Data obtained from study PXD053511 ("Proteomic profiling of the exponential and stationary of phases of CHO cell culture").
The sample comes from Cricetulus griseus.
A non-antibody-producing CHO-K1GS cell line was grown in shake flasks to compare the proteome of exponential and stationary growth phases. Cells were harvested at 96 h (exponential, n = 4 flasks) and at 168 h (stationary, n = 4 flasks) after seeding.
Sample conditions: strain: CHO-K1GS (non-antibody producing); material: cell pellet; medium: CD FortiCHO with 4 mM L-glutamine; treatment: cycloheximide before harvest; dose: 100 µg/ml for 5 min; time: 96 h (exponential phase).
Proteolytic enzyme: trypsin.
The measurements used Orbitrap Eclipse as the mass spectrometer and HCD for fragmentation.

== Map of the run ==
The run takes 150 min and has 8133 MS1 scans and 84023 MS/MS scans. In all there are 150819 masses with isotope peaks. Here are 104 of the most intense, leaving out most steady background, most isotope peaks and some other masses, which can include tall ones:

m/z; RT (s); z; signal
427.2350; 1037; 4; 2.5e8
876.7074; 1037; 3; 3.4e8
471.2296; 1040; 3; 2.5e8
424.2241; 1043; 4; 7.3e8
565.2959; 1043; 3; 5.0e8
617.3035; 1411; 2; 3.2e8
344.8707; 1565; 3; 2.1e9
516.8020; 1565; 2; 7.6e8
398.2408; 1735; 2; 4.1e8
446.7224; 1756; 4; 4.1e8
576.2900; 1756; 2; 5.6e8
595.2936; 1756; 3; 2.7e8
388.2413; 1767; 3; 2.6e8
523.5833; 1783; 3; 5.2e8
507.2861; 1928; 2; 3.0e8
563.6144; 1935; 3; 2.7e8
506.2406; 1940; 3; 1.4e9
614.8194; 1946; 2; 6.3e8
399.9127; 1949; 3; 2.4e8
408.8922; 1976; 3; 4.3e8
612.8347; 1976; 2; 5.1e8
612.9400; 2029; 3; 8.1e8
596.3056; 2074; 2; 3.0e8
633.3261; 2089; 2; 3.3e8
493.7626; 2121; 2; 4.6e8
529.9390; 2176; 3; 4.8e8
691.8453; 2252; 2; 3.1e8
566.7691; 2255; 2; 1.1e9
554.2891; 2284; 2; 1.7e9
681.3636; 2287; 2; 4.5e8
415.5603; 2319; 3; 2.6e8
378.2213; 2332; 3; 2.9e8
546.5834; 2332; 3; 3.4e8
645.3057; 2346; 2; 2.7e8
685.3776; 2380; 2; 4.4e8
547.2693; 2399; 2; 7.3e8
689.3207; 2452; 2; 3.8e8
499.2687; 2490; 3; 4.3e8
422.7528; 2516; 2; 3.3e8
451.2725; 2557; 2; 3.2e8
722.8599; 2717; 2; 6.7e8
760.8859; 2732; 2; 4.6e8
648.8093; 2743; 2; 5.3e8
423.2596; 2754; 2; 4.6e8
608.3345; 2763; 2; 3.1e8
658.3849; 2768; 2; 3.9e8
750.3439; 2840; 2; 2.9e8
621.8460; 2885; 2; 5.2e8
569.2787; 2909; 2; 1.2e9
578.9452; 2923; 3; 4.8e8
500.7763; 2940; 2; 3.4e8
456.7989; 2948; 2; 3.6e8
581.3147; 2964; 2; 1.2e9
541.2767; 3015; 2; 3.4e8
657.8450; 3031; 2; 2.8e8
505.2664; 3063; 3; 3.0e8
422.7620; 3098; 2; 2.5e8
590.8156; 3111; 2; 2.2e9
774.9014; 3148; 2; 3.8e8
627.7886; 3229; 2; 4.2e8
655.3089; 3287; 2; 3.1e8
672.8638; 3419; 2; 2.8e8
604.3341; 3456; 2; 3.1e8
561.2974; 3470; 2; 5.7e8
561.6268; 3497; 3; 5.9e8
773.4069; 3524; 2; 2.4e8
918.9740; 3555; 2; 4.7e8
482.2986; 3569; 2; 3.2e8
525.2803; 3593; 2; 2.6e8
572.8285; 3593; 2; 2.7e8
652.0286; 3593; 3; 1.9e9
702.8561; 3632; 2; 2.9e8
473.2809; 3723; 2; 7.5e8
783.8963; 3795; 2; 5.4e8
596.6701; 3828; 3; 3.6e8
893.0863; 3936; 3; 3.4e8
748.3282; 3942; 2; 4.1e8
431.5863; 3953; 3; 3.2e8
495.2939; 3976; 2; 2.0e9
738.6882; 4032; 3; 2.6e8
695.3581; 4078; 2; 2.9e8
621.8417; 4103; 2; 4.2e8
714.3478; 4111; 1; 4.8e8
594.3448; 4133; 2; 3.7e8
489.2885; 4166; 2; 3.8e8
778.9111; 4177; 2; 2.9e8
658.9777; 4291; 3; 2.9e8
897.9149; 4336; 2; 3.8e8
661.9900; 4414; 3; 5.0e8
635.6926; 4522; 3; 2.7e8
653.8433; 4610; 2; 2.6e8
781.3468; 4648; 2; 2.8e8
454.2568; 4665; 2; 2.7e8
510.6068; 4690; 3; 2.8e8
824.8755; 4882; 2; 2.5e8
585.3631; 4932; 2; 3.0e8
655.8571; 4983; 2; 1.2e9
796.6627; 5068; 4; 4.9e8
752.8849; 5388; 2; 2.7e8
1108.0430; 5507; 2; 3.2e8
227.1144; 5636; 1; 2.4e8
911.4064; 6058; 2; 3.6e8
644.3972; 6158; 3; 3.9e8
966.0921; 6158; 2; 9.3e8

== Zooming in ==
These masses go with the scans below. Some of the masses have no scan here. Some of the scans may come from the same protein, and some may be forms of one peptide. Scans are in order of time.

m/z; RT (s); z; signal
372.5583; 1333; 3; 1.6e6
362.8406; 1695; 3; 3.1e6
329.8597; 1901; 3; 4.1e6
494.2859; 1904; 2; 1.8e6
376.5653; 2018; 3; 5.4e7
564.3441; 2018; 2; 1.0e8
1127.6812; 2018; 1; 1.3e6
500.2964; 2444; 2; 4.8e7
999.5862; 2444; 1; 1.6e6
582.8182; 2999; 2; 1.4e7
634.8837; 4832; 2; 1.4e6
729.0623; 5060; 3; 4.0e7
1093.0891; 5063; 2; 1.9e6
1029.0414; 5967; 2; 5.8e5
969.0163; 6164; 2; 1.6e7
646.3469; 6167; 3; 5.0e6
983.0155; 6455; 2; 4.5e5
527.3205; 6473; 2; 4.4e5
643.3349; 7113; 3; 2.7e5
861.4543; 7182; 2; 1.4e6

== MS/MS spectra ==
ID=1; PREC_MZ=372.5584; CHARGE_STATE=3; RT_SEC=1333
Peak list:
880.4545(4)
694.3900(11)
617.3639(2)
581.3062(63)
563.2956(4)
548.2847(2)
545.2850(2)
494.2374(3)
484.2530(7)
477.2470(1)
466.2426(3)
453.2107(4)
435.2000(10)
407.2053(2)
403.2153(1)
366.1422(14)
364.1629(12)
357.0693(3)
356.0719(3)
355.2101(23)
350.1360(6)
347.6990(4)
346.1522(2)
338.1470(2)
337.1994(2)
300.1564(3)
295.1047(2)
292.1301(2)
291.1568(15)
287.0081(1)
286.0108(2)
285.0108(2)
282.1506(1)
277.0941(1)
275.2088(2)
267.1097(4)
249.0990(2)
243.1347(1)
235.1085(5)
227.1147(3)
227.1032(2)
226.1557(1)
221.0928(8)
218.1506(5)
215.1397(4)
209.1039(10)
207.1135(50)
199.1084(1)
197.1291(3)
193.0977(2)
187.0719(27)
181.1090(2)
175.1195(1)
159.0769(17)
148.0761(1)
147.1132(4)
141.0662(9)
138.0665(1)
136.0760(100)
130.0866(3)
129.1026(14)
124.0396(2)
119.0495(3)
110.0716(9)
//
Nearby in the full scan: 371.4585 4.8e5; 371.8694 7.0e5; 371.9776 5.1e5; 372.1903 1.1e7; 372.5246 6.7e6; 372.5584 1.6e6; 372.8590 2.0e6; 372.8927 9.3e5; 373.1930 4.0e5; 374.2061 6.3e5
Ions assigned:
* 129.1026 = y1-H2O
* 130.0866 = y1-NH3
* 147.1132 = y1
* 275.2088 = y2
* 617.3639 = y5
Leading candidate: LKAWNDIKK (confidence 90%)
From: Large ribosomal subunit protein uL4 (Rpl4, A0A9J7FZF7)

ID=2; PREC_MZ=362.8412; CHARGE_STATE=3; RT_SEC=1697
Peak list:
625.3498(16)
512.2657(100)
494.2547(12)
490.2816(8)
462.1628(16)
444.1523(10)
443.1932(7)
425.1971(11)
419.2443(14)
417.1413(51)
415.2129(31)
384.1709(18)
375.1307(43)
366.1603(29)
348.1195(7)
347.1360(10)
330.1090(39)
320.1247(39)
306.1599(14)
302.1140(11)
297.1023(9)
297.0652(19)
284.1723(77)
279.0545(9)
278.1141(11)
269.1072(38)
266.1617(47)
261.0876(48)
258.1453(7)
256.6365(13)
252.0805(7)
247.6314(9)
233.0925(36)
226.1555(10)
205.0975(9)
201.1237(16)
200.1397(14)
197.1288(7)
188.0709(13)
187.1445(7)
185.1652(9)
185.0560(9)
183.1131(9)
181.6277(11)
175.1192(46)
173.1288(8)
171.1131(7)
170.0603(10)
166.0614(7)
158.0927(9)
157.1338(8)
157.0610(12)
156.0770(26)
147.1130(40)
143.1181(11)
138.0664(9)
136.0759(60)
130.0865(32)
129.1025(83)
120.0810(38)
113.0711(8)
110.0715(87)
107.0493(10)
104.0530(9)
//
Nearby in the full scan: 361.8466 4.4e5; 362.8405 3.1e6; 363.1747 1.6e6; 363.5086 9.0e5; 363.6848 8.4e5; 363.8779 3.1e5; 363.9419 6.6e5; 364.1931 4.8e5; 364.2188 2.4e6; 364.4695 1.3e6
Ions assigned:
* 104.0530 = imm M
* 110.0715 = imm H
* 129.1025 = y1-H2O
* 130.0865 = y1-NH3
* 136.0759 = imm Y
* 147.1130 = y1
* 157.0610 = a2
* 185.0560 = b2
* 233.0925 = internal N(-17.03)Y-CO
* 256.6365 = y4++
* 261.0876 = internal N(-17.03)Y
* 266.1617 = y2-H2O
* 269.1072 = internal MH
* 278.1141 = internal YN
* 284.1723 = y2
* 320.1247 = a3
* 330.1090 = b3-H2O
* 348.1195 = b3
* 366.1603 = internal PMH
* 375.1307 = internal N(-17.03)YN
* 415.2129 = y3
* 444.1523 = b4-H2O
* 462.1628 = b4
* 494.2547 = y4-H2O
* 512.2657 = y4
* 625.3498 = y5
Leading candidate: SN(-17.03)YNLPMHK (confidence 50%); or SNYN(-17.03)LPMHK (confidence 20%)
From: Large ribosomal subunit protein uL4 (Rpl4, A0A9J7FZF7), if the peptide is right

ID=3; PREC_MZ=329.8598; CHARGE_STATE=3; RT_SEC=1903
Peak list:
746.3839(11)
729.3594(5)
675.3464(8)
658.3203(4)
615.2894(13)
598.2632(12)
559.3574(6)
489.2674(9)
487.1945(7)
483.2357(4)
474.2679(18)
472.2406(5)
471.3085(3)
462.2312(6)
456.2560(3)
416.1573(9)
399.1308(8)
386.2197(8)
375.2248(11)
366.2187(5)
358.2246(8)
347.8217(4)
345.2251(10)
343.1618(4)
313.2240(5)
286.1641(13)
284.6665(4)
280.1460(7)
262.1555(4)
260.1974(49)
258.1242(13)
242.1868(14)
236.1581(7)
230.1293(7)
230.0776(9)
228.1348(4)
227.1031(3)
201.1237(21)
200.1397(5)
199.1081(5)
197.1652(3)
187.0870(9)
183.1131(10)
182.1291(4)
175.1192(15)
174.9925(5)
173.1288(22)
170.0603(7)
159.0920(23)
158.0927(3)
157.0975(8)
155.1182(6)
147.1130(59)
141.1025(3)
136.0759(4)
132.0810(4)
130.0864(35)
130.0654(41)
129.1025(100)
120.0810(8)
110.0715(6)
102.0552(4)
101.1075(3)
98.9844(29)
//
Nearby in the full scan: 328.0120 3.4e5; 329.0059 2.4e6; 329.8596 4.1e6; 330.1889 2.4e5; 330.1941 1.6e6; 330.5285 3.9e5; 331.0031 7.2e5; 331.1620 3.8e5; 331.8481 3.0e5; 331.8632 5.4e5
Ions assigned:
* 101.1075 = imm K
* 129.1025 = y1-H2O
* 130.0864 = y1-NH3
* 147.1130 = y1
* 159.0920 = imm W
* 242.1868 = b2
* 260.1974 = y2
* 313.2240 = b3
* 343.1618 = internal NDI
* 375.2248 = y3
* 386.2197 = internal KAW
* 416.1573 = internal WND
* 472.2406 = y4-NH3
* 487.1945 = internal AWND
* 489.2674 = y4
* 658.3203 = y5-NH3
* 675.3464 = y5
* 729.3594 = y6-NH3
* 746.3839 = y6
Leading candidate: LKAWNDIK (confidence 99%)
From: Large ribosomal subunit protein uL4 (Rpl4, A0A9J7FZF7)

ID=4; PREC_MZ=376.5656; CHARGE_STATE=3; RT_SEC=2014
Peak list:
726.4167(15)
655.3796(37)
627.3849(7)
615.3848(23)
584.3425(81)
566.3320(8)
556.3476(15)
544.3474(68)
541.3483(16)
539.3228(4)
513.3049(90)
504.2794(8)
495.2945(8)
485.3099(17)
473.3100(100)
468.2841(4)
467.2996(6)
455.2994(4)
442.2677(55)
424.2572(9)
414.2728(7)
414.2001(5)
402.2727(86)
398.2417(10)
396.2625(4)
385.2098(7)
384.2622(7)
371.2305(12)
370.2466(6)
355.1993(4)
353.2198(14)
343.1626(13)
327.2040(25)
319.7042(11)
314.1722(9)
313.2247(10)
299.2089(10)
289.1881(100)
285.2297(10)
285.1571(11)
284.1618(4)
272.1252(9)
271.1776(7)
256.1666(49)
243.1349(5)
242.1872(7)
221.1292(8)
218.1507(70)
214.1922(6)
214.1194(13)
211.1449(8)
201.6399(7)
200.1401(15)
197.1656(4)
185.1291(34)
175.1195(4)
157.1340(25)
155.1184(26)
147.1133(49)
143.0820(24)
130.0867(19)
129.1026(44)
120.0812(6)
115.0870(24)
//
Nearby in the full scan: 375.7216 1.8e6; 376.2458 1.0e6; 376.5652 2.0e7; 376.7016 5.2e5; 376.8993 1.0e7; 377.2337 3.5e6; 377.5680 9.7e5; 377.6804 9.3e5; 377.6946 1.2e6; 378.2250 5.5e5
Ions assigned:
* 115.0870 = internal AA-CO
* 129.1026 = y1-H2O
* 130.0867 = y1-NH3
* 143.0820 = internal AA
* 147.1133 = y1
* 157.1340 = internal AL-CO
* 185.1291 = internal AL
* 200.1401 = y2-H2O
* 201.6399 = y4++
* 214.1194 = internal AAA
* 214.1922 = a2
* 218.1507 = y2
* 242.1872 = b2
* 243.1349 = internal LE
* 256.1666 = internal AAL
* 271.1776 = y3-H2O
* 272.1252 = internal EAA
* 284.1618 = b6-NH3++
* 285.1571 = internal AAAA
* 289.1881 = y3
* 314.1722 = internal LEA
* 327.2040 = internal AAAL
* 343.1626 = internal EAAA
* 353.2198 = b3-H2O
* 355.1993 = b8-NH3++
* 371.2305 = b3
* 384.2622 = y4-H2O
* 385.2098 = internal LEAA
* 402.2727 = y4
* 414.2728 = a4
* 424.2572 = b4-H2O
* 442.2677 = b4
* 473.3100 = y5
* 485.3099 = a5
* 495.2945 = b5-H2O
* 513.3049 = b5
* 544.3474 = y6
* 556.3476 = a6
* 566.3320 = b6-H2O
* 584.3425 = b6
* 615.3848 = y7
* 627.3849 = a7
* 655.3796 = b7
* 726.4167 = b8
Leading candidate: KLEAAAAALAAK (confidence 99%)
From: Large ribosomal subunit protein uL4 (Rpl4, A0A9J7FZF7)

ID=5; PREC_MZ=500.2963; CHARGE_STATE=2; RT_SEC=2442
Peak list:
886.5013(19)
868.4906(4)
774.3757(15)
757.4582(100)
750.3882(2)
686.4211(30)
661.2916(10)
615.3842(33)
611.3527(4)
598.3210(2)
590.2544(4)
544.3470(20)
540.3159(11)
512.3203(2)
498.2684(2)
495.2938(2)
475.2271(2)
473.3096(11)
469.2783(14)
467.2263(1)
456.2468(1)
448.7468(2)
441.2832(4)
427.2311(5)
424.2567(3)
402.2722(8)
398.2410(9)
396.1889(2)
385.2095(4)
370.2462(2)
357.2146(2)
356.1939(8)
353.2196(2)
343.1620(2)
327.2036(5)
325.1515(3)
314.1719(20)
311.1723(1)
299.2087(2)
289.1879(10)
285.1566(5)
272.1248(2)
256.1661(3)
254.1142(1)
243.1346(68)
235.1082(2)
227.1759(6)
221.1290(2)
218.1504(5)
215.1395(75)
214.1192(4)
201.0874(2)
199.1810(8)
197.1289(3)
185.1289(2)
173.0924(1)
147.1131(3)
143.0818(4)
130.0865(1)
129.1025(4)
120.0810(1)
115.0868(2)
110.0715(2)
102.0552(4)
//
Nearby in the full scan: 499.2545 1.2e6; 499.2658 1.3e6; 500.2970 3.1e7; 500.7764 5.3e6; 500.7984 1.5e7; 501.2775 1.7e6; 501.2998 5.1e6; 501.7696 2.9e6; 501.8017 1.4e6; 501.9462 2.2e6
Relative to scan 4, the neutral mass is about 128.10 Da lighter. Recurring here: that scan's y1, y2, y3, y4, y5, y6 and y7. Shifted by that mass: that scan's b3 to 243.1346 (b2 here), b4 to 314.1719 (b3 here), b5 to 385.2095 (b4 here), b6 to 456.2468 (b5 here), b8 to 598.3210 (b7 here).
Ions assigned:
* 102.0552 = imm E
* 115.0868 = internal AA-CO
* 129.1025 = y1-H2O
* 130.0865 = y1-NH3
* 143.0818 = internal AA
* 147.1131 = y1
* 173.0924 = internal EA-CO
* 185.1289 = internal AL
* 201.0874 = internal EA
* 214.1192 = internal AAA
* 215.1395 = a2
* 218.1504 = y2
* 243.1346 = b2
* 254.1142 = internal EAA-H2O
* 256.1661 = internal AAL
* 272.1248 = internal EAA
* 285.1566 = internal AAAA
* 289.1879 = y3
* 314.1719 = b3
* 327.2036 = internal AAAL
* 343.1620 = internal EAAA
* 357.2146 = a4
* 385.2095 = b4
* 402.2722 = y4
* 456.2468 = b5
* 473.3096 = y5
* 544.3470 = y6
* 598.3210 = b7
* 615.3842 = y7
* 686.4211 = y8
* 757.4582 = y9
* 868.4906 = y10-H2O
* 886.5013 = y10
Leading candidate: LEAAAAALAAK (confidence 99%)
From: Large ribosomal subunit protein uL4 (Rpl4, A0A9J7FZF7)
Further peaks fit a co-eluting peptide: LLLADENGR, charge 2, m/z 500.78; its peaks: b2 227.1759, y4 475.2271, y5 590.2544, y6 661.2916, y7 774.3757

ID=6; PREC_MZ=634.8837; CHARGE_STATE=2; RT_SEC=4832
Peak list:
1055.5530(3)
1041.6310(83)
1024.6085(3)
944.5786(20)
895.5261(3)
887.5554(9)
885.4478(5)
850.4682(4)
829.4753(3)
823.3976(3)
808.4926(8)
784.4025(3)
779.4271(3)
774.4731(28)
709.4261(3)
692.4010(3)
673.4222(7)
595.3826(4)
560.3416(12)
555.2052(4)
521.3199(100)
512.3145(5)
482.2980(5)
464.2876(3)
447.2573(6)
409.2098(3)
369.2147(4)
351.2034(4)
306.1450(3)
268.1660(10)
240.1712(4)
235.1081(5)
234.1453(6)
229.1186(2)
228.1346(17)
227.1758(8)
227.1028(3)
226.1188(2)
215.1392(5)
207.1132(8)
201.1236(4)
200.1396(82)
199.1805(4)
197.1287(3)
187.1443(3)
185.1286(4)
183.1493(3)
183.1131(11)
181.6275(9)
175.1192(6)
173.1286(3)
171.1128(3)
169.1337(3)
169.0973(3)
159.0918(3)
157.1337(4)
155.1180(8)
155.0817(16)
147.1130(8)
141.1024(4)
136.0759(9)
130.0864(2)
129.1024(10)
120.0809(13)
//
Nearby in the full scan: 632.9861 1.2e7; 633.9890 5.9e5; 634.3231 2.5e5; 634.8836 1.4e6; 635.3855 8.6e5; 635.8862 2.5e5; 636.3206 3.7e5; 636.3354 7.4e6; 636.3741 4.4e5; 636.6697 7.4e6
Ions assigned:
* 129.1024 = y1-H2O
* 130.0864 = y1-NH3
* 147.1130 = y1
* 155.0817 = internal PG
* 171.1128 = internal GI
* 187.1443 = internal IT-CO
* 197.1287 = internal IT-H2O
* 199.1805 = internal LL-CO
* 200.1396 = a2
* 215.1392 = internal IT
* 227.1758 = internal LL
* 228.1346 = b2
* 234.1453 = y2
* 268.1660 = internal IPG
* 369.2147 = internal PGIT
* 447.2573 = y4
* 482.2980 = internal PGITL
* 512.3145 = y10-H2O++
* 521.3199 = y10++
* 560.3416 = y5
* 595.3826 = internal PGITLL
* 673.4222 = y6
* 692.4010 = b7-NH3
* 709.4261 = b7
* 774.4731 = y7
* 887.5554 = y8
* 944.5786 = y9
* 1024.6085 = y10-NH3
* 1041.6310 = y10
Leading candidate: NIPGITLLNVSK (confidence 99%)
From: Large ribosomal subunit protein uL4 (Rpl4, A0A9J7FZF7)

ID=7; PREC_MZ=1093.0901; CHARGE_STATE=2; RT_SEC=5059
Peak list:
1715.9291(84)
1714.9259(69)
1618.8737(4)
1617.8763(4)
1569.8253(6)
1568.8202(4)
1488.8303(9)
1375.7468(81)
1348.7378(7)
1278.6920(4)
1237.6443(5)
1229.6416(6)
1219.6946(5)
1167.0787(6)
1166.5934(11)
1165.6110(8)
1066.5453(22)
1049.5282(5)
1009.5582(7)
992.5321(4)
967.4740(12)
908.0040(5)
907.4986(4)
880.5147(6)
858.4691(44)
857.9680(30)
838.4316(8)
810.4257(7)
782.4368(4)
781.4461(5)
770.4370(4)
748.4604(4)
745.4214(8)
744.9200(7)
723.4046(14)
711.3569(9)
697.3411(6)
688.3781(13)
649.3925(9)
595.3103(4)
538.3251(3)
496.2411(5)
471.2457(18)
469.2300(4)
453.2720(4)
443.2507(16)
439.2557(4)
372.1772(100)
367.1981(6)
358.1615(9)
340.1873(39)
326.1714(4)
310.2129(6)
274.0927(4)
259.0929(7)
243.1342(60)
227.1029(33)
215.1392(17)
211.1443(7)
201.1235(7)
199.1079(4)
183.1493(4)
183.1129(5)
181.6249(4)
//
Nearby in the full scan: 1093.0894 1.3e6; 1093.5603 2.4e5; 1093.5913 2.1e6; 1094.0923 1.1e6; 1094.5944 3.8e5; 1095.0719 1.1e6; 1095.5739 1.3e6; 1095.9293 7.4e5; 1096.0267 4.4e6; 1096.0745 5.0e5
Ions assigned:
* 183.1493 = internal LP-CO
* 199.1079 = internal PE-CO
* 211.1443 = internal LP
* 215.1392 = a2
* 227.1029 = internal PE
* 243.1342 = b2
* 259.0929 = internal EE
* 310.2129 = internal PLV
* 326.1714 = internal EVP
* 340.1873 = internal PEL
* 358.1615 = internal EEV
* 367.1981 = y3
* 372.1772 = b3
* 439.2557 = internal VPEL
* 443.2507 = a4
* 453.2720 = internal ELPL
* 471.2457 = b4
* 496.2411 = y4
* 538.3251 = internal PLVVE
* 595.3103 = y5
* 649.3925 = internal PELPLV
* 688.3781 = y12++
* 697.3411 = b6
* 723.4046 = y6
* 744.9200 = y13++
* 745.4214 = y13++ iso1
* 810.4257 = b7
* 838.4316 = y7
* 857.9680 = y15++
* 858.4691 = y15++ iso1
* 907.4986 = y16++
* 908.0040 = y16++ iso1
* 967.4740 = y8
* 1066.5453 = y9
* 1165.6110 = y10
* 1278.6920 = y11
* 1375.7468 = y12
* 1488.8303 = y13
* 1617.8763 = y14
* 1618.8737 = y14 iso1
* 1714.9259 = y15
* 1715.9291 = y15 iso1
Leading candidate: IEEVPELPLVVEDKVEGYK (confidence 99%)
From: Large ribosomal subunit protein uL4 (Rpl4, A0A9J7FZF7)

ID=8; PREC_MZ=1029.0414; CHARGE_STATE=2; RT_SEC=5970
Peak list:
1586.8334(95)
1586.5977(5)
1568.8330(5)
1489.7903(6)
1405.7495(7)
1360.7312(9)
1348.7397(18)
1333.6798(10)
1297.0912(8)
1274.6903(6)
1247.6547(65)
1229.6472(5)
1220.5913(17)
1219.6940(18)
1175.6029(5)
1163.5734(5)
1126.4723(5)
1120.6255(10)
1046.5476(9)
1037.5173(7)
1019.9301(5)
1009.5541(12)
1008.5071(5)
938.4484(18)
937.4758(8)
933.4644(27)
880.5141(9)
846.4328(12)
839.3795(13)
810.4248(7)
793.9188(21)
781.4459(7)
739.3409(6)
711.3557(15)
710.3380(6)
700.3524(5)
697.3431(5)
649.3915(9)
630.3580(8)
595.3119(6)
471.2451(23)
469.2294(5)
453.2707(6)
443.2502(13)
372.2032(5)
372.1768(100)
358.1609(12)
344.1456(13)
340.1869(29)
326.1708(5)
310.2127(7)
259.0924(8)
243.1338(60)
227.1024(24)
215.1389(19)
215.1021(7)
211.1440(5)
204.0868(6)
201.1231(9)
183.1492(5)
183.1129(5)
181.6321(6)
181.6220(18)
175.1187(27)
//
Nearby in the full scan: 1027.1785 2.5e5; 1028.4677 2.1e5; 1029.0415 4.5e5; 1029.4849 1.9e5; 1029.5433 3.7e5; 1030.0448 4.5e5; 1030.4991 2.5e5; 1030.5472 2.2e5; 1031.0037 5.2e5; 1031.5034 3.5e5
Against scan 7, the neutral mass is about 128.10 Da lighter. The peaks in common include that scan's b2, b3, b4, b6 and b7. Shifted by that mass: that scan's y6 to 595.3119 (y5 here), y7 to 710.3380 (y6 here), y8 to 839.3795 (y7 here), y9 to 938.4484 (y8 here), y10 to 1037.5173 (y9 here).
Ions assigned:
* 183.1492 = internal LP-CO
* 211.1440 = internal LP
* 215.1389 = a2
* 227.1024 = internal PE
* 243.1338 = b2
* 259.0924 = internal EE
* 310.2127 = internal PLV
* 326.1708 = internal EVP
* 340.1869 = internal PEL
* 344.1456 = internal VED
* 358.1609 = internal EEV
* 372.1768 = b3
* 443.2502 = a4
* 453.2707 = internal ELPL
* 471.2451 = b4
* 595.3119 = y5
* 649.3915 = internal PELPLV
* 697.3431 = b6
* 710.3380 = y6
* 793.9188 = y14++
* 810.4248 = b7
* 839.3795 = y7
* 938.4484 = y8
* 1037.5173 = y9
* 1229.6472 = y11-H2O
* 1247.6547 = y11
* 1360.7312 = y12
* 1489.7903 = y13
* 1568.8330 = y14-H2O
* 1586.8334 = y14
Leading candidate: IEEVPELPLVVEDKVEGY (confidence 99%)
From: Large ribosomal subunit protein uL4 (Rpl4, A0A9J7FZF7)

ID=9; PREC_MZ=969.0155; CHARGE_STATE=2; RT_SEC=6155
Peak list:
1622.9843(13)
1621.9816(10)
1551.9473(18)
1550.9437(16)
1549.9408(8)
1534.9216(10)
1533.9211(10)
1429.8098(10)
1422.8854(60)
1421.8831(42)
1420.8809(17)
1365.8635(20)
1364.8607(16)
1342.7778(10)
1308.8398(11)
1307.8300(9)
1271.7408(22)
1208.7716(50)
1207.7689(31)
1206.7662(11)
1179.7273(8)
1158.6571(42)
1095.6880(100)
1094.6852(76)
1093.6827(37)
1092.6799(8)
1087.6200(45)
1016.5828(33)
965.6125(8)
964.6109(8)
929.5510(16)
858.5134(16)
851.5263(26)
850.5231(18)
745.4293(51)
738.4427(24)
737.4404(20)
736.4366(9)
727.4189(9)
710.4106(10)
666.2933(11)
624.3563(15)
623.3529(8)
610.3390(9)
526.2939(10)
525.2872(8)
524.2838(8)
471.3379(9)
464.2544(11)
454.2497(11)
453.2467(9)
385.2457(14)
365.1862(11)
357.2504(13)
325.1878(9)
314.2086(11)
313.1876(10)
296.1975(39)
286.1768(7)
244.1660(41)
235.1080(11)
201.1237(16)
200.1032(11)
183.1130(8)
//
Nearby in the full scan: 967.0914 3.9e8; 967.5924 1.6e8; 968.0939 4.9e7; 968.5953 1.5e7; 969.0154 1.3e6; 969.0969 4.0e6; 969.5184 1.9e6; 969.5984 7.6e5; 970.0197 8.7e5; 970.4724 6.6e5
Ions assigned:
* 235.1080 = b2
* 365.1862 = y3
* 464.2544 = y4
* 666.2933 = b6
* 727.4189 = y7-H2O
* 745.4293 = y7
* 858.5134 = y8
* 929.5510 = y9
* 1016.5828 = y10
* 1087.6200 = y11
* 1158.6571 = y12
* 1271.7408 = y13
* 1342.7778 = y14
* 1429.8098 = y15
Leading candidate: YAIC(+57.02)SALAASALPALVMSK (confidence 99%)
From: Large ribosomal subunit protein uL4 (Rpl4, A0A9J7FZF7)

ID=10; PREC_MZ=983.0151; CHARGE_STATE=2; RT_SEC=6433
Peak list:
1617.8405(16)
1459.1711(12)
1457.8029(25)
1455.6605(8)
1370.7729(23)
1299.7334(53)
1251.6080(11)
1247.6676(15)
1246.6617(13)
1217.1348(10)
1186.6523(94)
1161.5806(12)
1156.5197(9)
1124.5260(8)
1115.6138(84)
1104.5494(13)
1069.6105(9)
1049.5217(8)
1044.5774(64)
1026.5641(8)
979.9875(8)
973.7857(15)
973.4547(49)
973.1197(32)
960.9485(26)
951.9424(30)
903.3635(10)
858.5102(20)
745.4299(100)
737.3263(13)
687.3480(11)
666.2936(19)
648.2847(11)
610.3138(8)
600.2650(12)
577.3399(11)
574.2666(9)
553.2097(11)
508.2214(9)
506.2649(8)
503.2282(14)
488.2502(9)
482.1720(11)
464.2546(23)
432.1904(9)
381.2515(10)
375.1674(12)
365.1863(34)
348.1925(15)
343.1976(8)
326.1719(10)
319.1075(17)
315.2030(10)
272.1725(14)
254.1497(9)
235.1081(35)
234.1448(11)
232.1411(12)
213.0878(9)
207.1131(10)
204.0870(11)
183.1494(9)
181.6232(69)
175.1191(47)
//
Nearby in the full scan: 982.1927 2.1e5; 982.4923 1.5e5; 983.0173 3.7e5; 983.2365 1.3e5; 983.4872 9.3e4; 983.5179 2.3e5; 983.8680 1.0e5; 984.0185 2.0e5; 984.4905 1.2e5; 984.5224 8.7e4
Relative to scan 9, the neutral mass is about 28.00 Da heavier. The peaks in common include scan 9's b2, b6, y3, y4, y7 and y8. Shifted by that mass: scan 9's y10 to 1044.5774, y11 to 1115.6138, y12 to 1186.6523, y13 to 1299.7334, y14 to 1370.7729.
Ions assigned:
* 207.1131 = a2
* 234.1448 = y2
* 235.1081 = b2
* 319.1075 = internal C(+57.02)SA
* 343.1976 = internal SALA
* 348.1925 = b3
* 365.1863 = y3
* 381.2515 = internal PALV
* 432.1904 = internal AIC(+57.02)S
* 464.2546 = y4
* 508.2214 = b4
* 577.3399 = y5
* 648.2847 = b6-H2O
* 666.2936 = b6
* 745.4299 = y7
* 858.5102 = y8
* 1026.5641 = y10-H2O
* 1044.5774 = y10
* 1115.6138 = y11
* 1186.6523 = y12
* 1299.7334 = y13
* 1370.7729 = y14
* 1457.8029 = y15
* 1617.8405 = y16
Leading candidate: YAIC(+57.02)SALAAS(+27.99)ALPALVMSK (confidence 90%)
From: Large ribosomal subunit protein uL4 (Rpl4, A0A9J7FZF7)

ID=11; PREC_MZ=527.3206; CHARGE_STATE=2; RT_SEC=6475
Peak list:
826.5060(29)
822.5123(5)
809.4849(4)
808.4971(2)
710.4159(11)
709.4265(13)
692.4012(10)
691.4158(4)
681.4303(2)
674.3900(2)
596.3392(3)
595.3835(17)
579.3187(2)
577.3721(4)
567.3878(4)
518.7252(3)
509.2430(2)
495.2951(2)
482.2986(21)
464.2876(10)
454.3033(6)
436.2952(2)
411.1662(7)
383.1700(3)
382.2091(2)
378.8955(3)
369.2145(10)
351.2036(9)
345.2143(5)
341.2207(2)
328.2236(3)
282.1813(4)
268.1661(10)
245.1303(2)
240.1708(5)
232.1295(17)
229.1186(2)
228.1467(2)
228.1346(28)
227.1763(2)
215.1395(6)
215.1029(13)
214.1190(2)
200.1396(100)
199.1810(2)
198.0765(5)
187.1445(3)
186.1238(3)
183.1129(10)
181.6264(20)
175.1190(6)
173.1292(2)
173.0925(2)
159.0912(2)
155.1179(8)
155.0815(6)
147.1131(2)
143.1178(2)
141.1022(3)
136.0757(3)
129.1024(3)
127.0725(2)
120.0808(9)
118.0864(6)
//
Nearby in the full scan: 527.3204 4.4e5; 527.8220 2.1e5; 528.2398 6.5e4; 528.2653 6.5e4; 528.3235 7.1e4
Compared with scan 6, the neutral mass is about 215.13 Da lighter. The peaks in common include that scan's b2 and b7. Shifted by that mass: that scan's y4 to 232.1295 (y2 here), y5 to 345.2143 (y3 here), y10 to 826.5060 (y8 here).
Ions assigned:
* 118.0864 = y1
* 155.0815 = internal PG
* 187.1445 = internal IT-CO
* 199.1810 = internal LL-CO
* 200.1396 = a2
* 214.1190 = y2-H2O
* 215.1029 = y2-NH3
* 215.1395 = internal IT
* 227.1763 = internal LL
* 228.1346 = b2
* 232.1295 = y2
* 268.1661 = internal IPG
* 328.2236 = internal ITL
* 341.2207 = internal LLN
* 345.2143 = y3
* 369.2145 = internal PGIT
* 382.2091 = b4
* 482.2986 = internal PGITL
* 495.2951 = b5
* 579.3187 = b6-NH3
* 595.3835 = internal PGITLL
* 596.3392 = b6
* 681.4303 = a7
* 691.4158 = b7-H2O
* 692.4012 = b7-NH3
* 709.4265 = b7
* 808.4971 = y8-H2O
* 809.4849 = y8-NH3
* 822.5123 = b8
* 826.5060 = y8
Leading candidate: NIPGITLLNV (confidence 99%)
From: Large ribosomal subunit protein uL4 (Rpl4, A0A9J7FZF7)

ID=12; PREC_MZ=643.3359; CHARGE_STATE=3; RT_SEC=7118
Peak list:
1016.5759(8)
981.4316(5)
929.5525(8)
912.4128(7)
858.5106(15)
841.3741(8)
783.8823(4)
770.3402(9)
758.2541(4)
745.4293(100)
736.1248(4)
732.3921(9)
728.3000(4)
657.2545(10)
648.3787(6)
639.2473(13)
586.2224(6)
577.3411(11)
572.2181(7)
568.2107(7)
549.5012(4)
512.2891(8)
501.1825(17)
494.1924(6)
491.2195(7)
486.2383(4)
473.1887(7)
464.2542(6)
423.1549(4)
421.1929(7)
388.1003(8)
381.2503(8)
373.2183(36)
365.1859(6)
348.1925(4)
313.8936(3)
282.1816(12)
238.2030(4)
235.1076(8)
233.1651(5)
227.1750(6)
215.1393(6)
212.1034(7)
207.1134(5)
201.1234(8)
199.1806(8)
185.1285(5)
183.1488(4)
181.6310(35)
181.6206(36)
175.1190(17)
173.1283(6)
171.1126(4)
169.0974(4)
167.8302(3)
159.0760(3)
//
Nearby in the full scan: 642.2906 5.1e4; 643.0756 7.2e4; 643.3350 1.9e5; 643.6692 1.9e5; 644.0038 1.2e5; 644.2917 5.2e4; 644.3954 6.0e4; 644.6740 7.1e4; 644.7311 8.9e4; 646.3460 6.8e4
Against scan 9, this peptide measures about 9.03 Da lighter. Shared peaks include that scan's b2, y3, y4, y7, y8, y9 and y10. Shifted by that mass: scan 9's b6 to 657.2545.
Ions assigned:
* 159.0760 = internal SA
* 169.0974 = internal PA
* 185.1285 = internal AI
* 207.1134 = a2
* 235.1076 = b2
* 282.1816 = internal ALP
* 348.1925 = b3
* 365.1859 = y3
* 373.2183 = y7++
* 381.2503 = internal PALV
* 423.1549 = internal AIC(+47.98)S
* 464.2542 = y4
* 512.2891 = internal PALVM
* 568.2107 = b5-H2O
* 577.3411 = y5
* 586.2224 = b5
* 639.2473 = b6-H2O
* 648.3787 = y6
* 657.2545 = b6
* 745.4293 = y7
* 770.3402 = b7
* 841.3741 = b8
* 858.5106 = y8
* 912.4128 = b9
* 929.5525 = y9
* 981.4316 = b10-H2O
* 1016.5759 = y10
Leading candidate: YAIC(+47.98)SALAASALPALVMSK (confidence 85%)
From: Large ribosomal subunit protein uL4 (Rpl4, A0A9J7FZF7)

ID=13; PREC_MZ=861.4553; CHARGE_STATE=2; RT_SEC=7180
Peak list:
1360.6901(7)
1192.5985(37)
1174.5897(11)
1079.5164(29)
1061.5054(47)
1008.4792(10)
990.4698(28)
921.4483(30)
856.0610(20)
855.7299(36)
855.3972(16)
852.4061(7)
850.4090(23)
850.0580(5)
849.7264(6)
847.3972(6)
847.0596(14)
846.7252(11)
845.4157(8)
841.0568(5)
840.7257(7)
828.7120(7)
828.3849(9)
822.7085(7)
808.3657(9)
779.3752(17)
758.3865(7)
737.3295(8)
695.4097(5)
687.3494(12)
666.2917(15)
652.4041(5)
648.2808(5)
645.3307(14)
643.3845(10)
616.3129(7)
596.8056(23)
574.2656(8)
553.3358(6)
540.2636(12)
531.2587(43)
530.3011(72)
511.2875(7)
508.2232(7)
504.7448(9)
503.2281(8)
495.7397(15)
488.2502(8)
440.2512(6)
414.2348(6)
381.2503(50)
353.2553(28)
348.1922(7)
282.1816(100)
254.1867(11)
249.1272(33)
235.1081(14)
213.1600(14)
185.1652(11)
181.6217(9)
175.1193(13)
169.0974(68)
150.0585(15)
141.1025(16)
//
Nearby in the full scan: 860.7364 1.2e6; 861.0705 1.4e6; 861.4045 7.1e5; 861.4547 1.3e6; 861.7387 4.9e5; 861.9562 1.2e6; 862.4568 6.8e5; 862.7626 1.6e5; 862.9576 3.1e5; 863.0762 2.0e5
Compared with scan 9, this peptide measures about 215.12 Da lighter. Recurring here: that scan's b2 and b6. Shifted by that mass: that scan's y4 to 249.1272 (y2 here), y7 to 530.3011 (y5 here), y8 to 643.3845 (y6 here).
Ions assigned:
* 150.0585 = y1
* 235.1081 = b2
* 249.1272 = y2
* 282.1816 = internal ALP
* 348.1922 = b3
* 381.2503 = internal PALV
* 508.2232 = b4
* 530.3011 = y5
* 643.3845 = y6
* 648.2808 = b6-H2O
* 666.2917 = b6
* 779.3752 = b7
* 850.4090 = b8
* 921.4483 = b9
* 990.4698 = b10-H2O
* 1008.4792 = b10
* 1061.5054 = b11-H2O
* 1079.5164 = b11
* 1174.5897 = b12-H2O
* 1192.5985 = b12
* 1360.6901 = b14
Leading candidate: YAIC(+57.02)SALAASALPALVM (confidence 99%)
From: Large ribosomal subunit protein uL4 (Rpl4, A0A9J7FZF7)

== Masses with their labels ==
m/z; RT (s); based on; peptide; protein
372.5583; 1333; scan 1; LKAWNDIKK; Rpl4
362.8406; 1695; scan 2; SN(-17.03)YNLPMHK (uncertain); Rpl4, if the peptide is right
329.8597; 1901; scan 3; LKAWNDIK; Rpl4
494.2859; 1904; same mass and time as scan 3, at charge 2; LKAWNDIK; Rpl4
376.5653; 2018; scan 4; KLEAAAAALAAK; Rpl4
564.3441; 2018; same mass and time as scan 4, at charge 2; KLEAAAAALAAK; Rpl4
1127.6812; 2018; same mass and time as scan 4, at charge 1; KLEAAAAALAAK; Rpl4
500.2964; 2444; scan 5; LEAAAAALAAK; Rpl4
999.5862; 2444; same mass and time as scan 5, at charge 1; LEAAAAALAAK; Rpl4
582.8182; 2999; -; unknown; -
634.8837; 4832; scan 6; NIPGITLLNVSK; Rpl4
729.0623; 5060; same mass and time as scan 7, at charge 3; IEEVPELPLVVEDKVEGYK; Rpl4
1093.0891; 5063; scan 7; IEEVPELPLVVEDKVEGYK; Rpl4
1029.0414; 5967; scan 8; IEEVPELPLVVEDKVEGY; Rpl4
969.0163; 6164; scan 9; YAIC(+57.02)SALAASALPALVMSK; Rpl4
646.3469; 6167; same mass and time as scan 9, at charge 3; YAIC(+57.02)SALAASALPALVMSK; Rpl4
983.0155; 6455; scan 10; YAIC(+57.02)SALAAS(+27.99)ALPALVMSK; Rpl4
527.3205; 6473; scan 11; NIPGITLLNV; Rpl4
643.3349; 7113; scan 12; YAIC(+47.98)SALAASALPALVMSK; Rpl4
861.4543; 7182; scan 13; YAIC(+57.02)SALAASALPALVM; Rpl4

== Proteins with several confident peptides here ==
- Scans 1, 3, 4, 5, 6, 7, 8, 9, 10, 11, 12 and 13: 10 peptides of Large ribosomal subunit protein uL4 (Rpl4, A0A9J7FZF7). These scans cover residues 122-140, 144-162, 174-182, 223-234 and 353-364 of its 423 residues. Scan 2 may belong here too.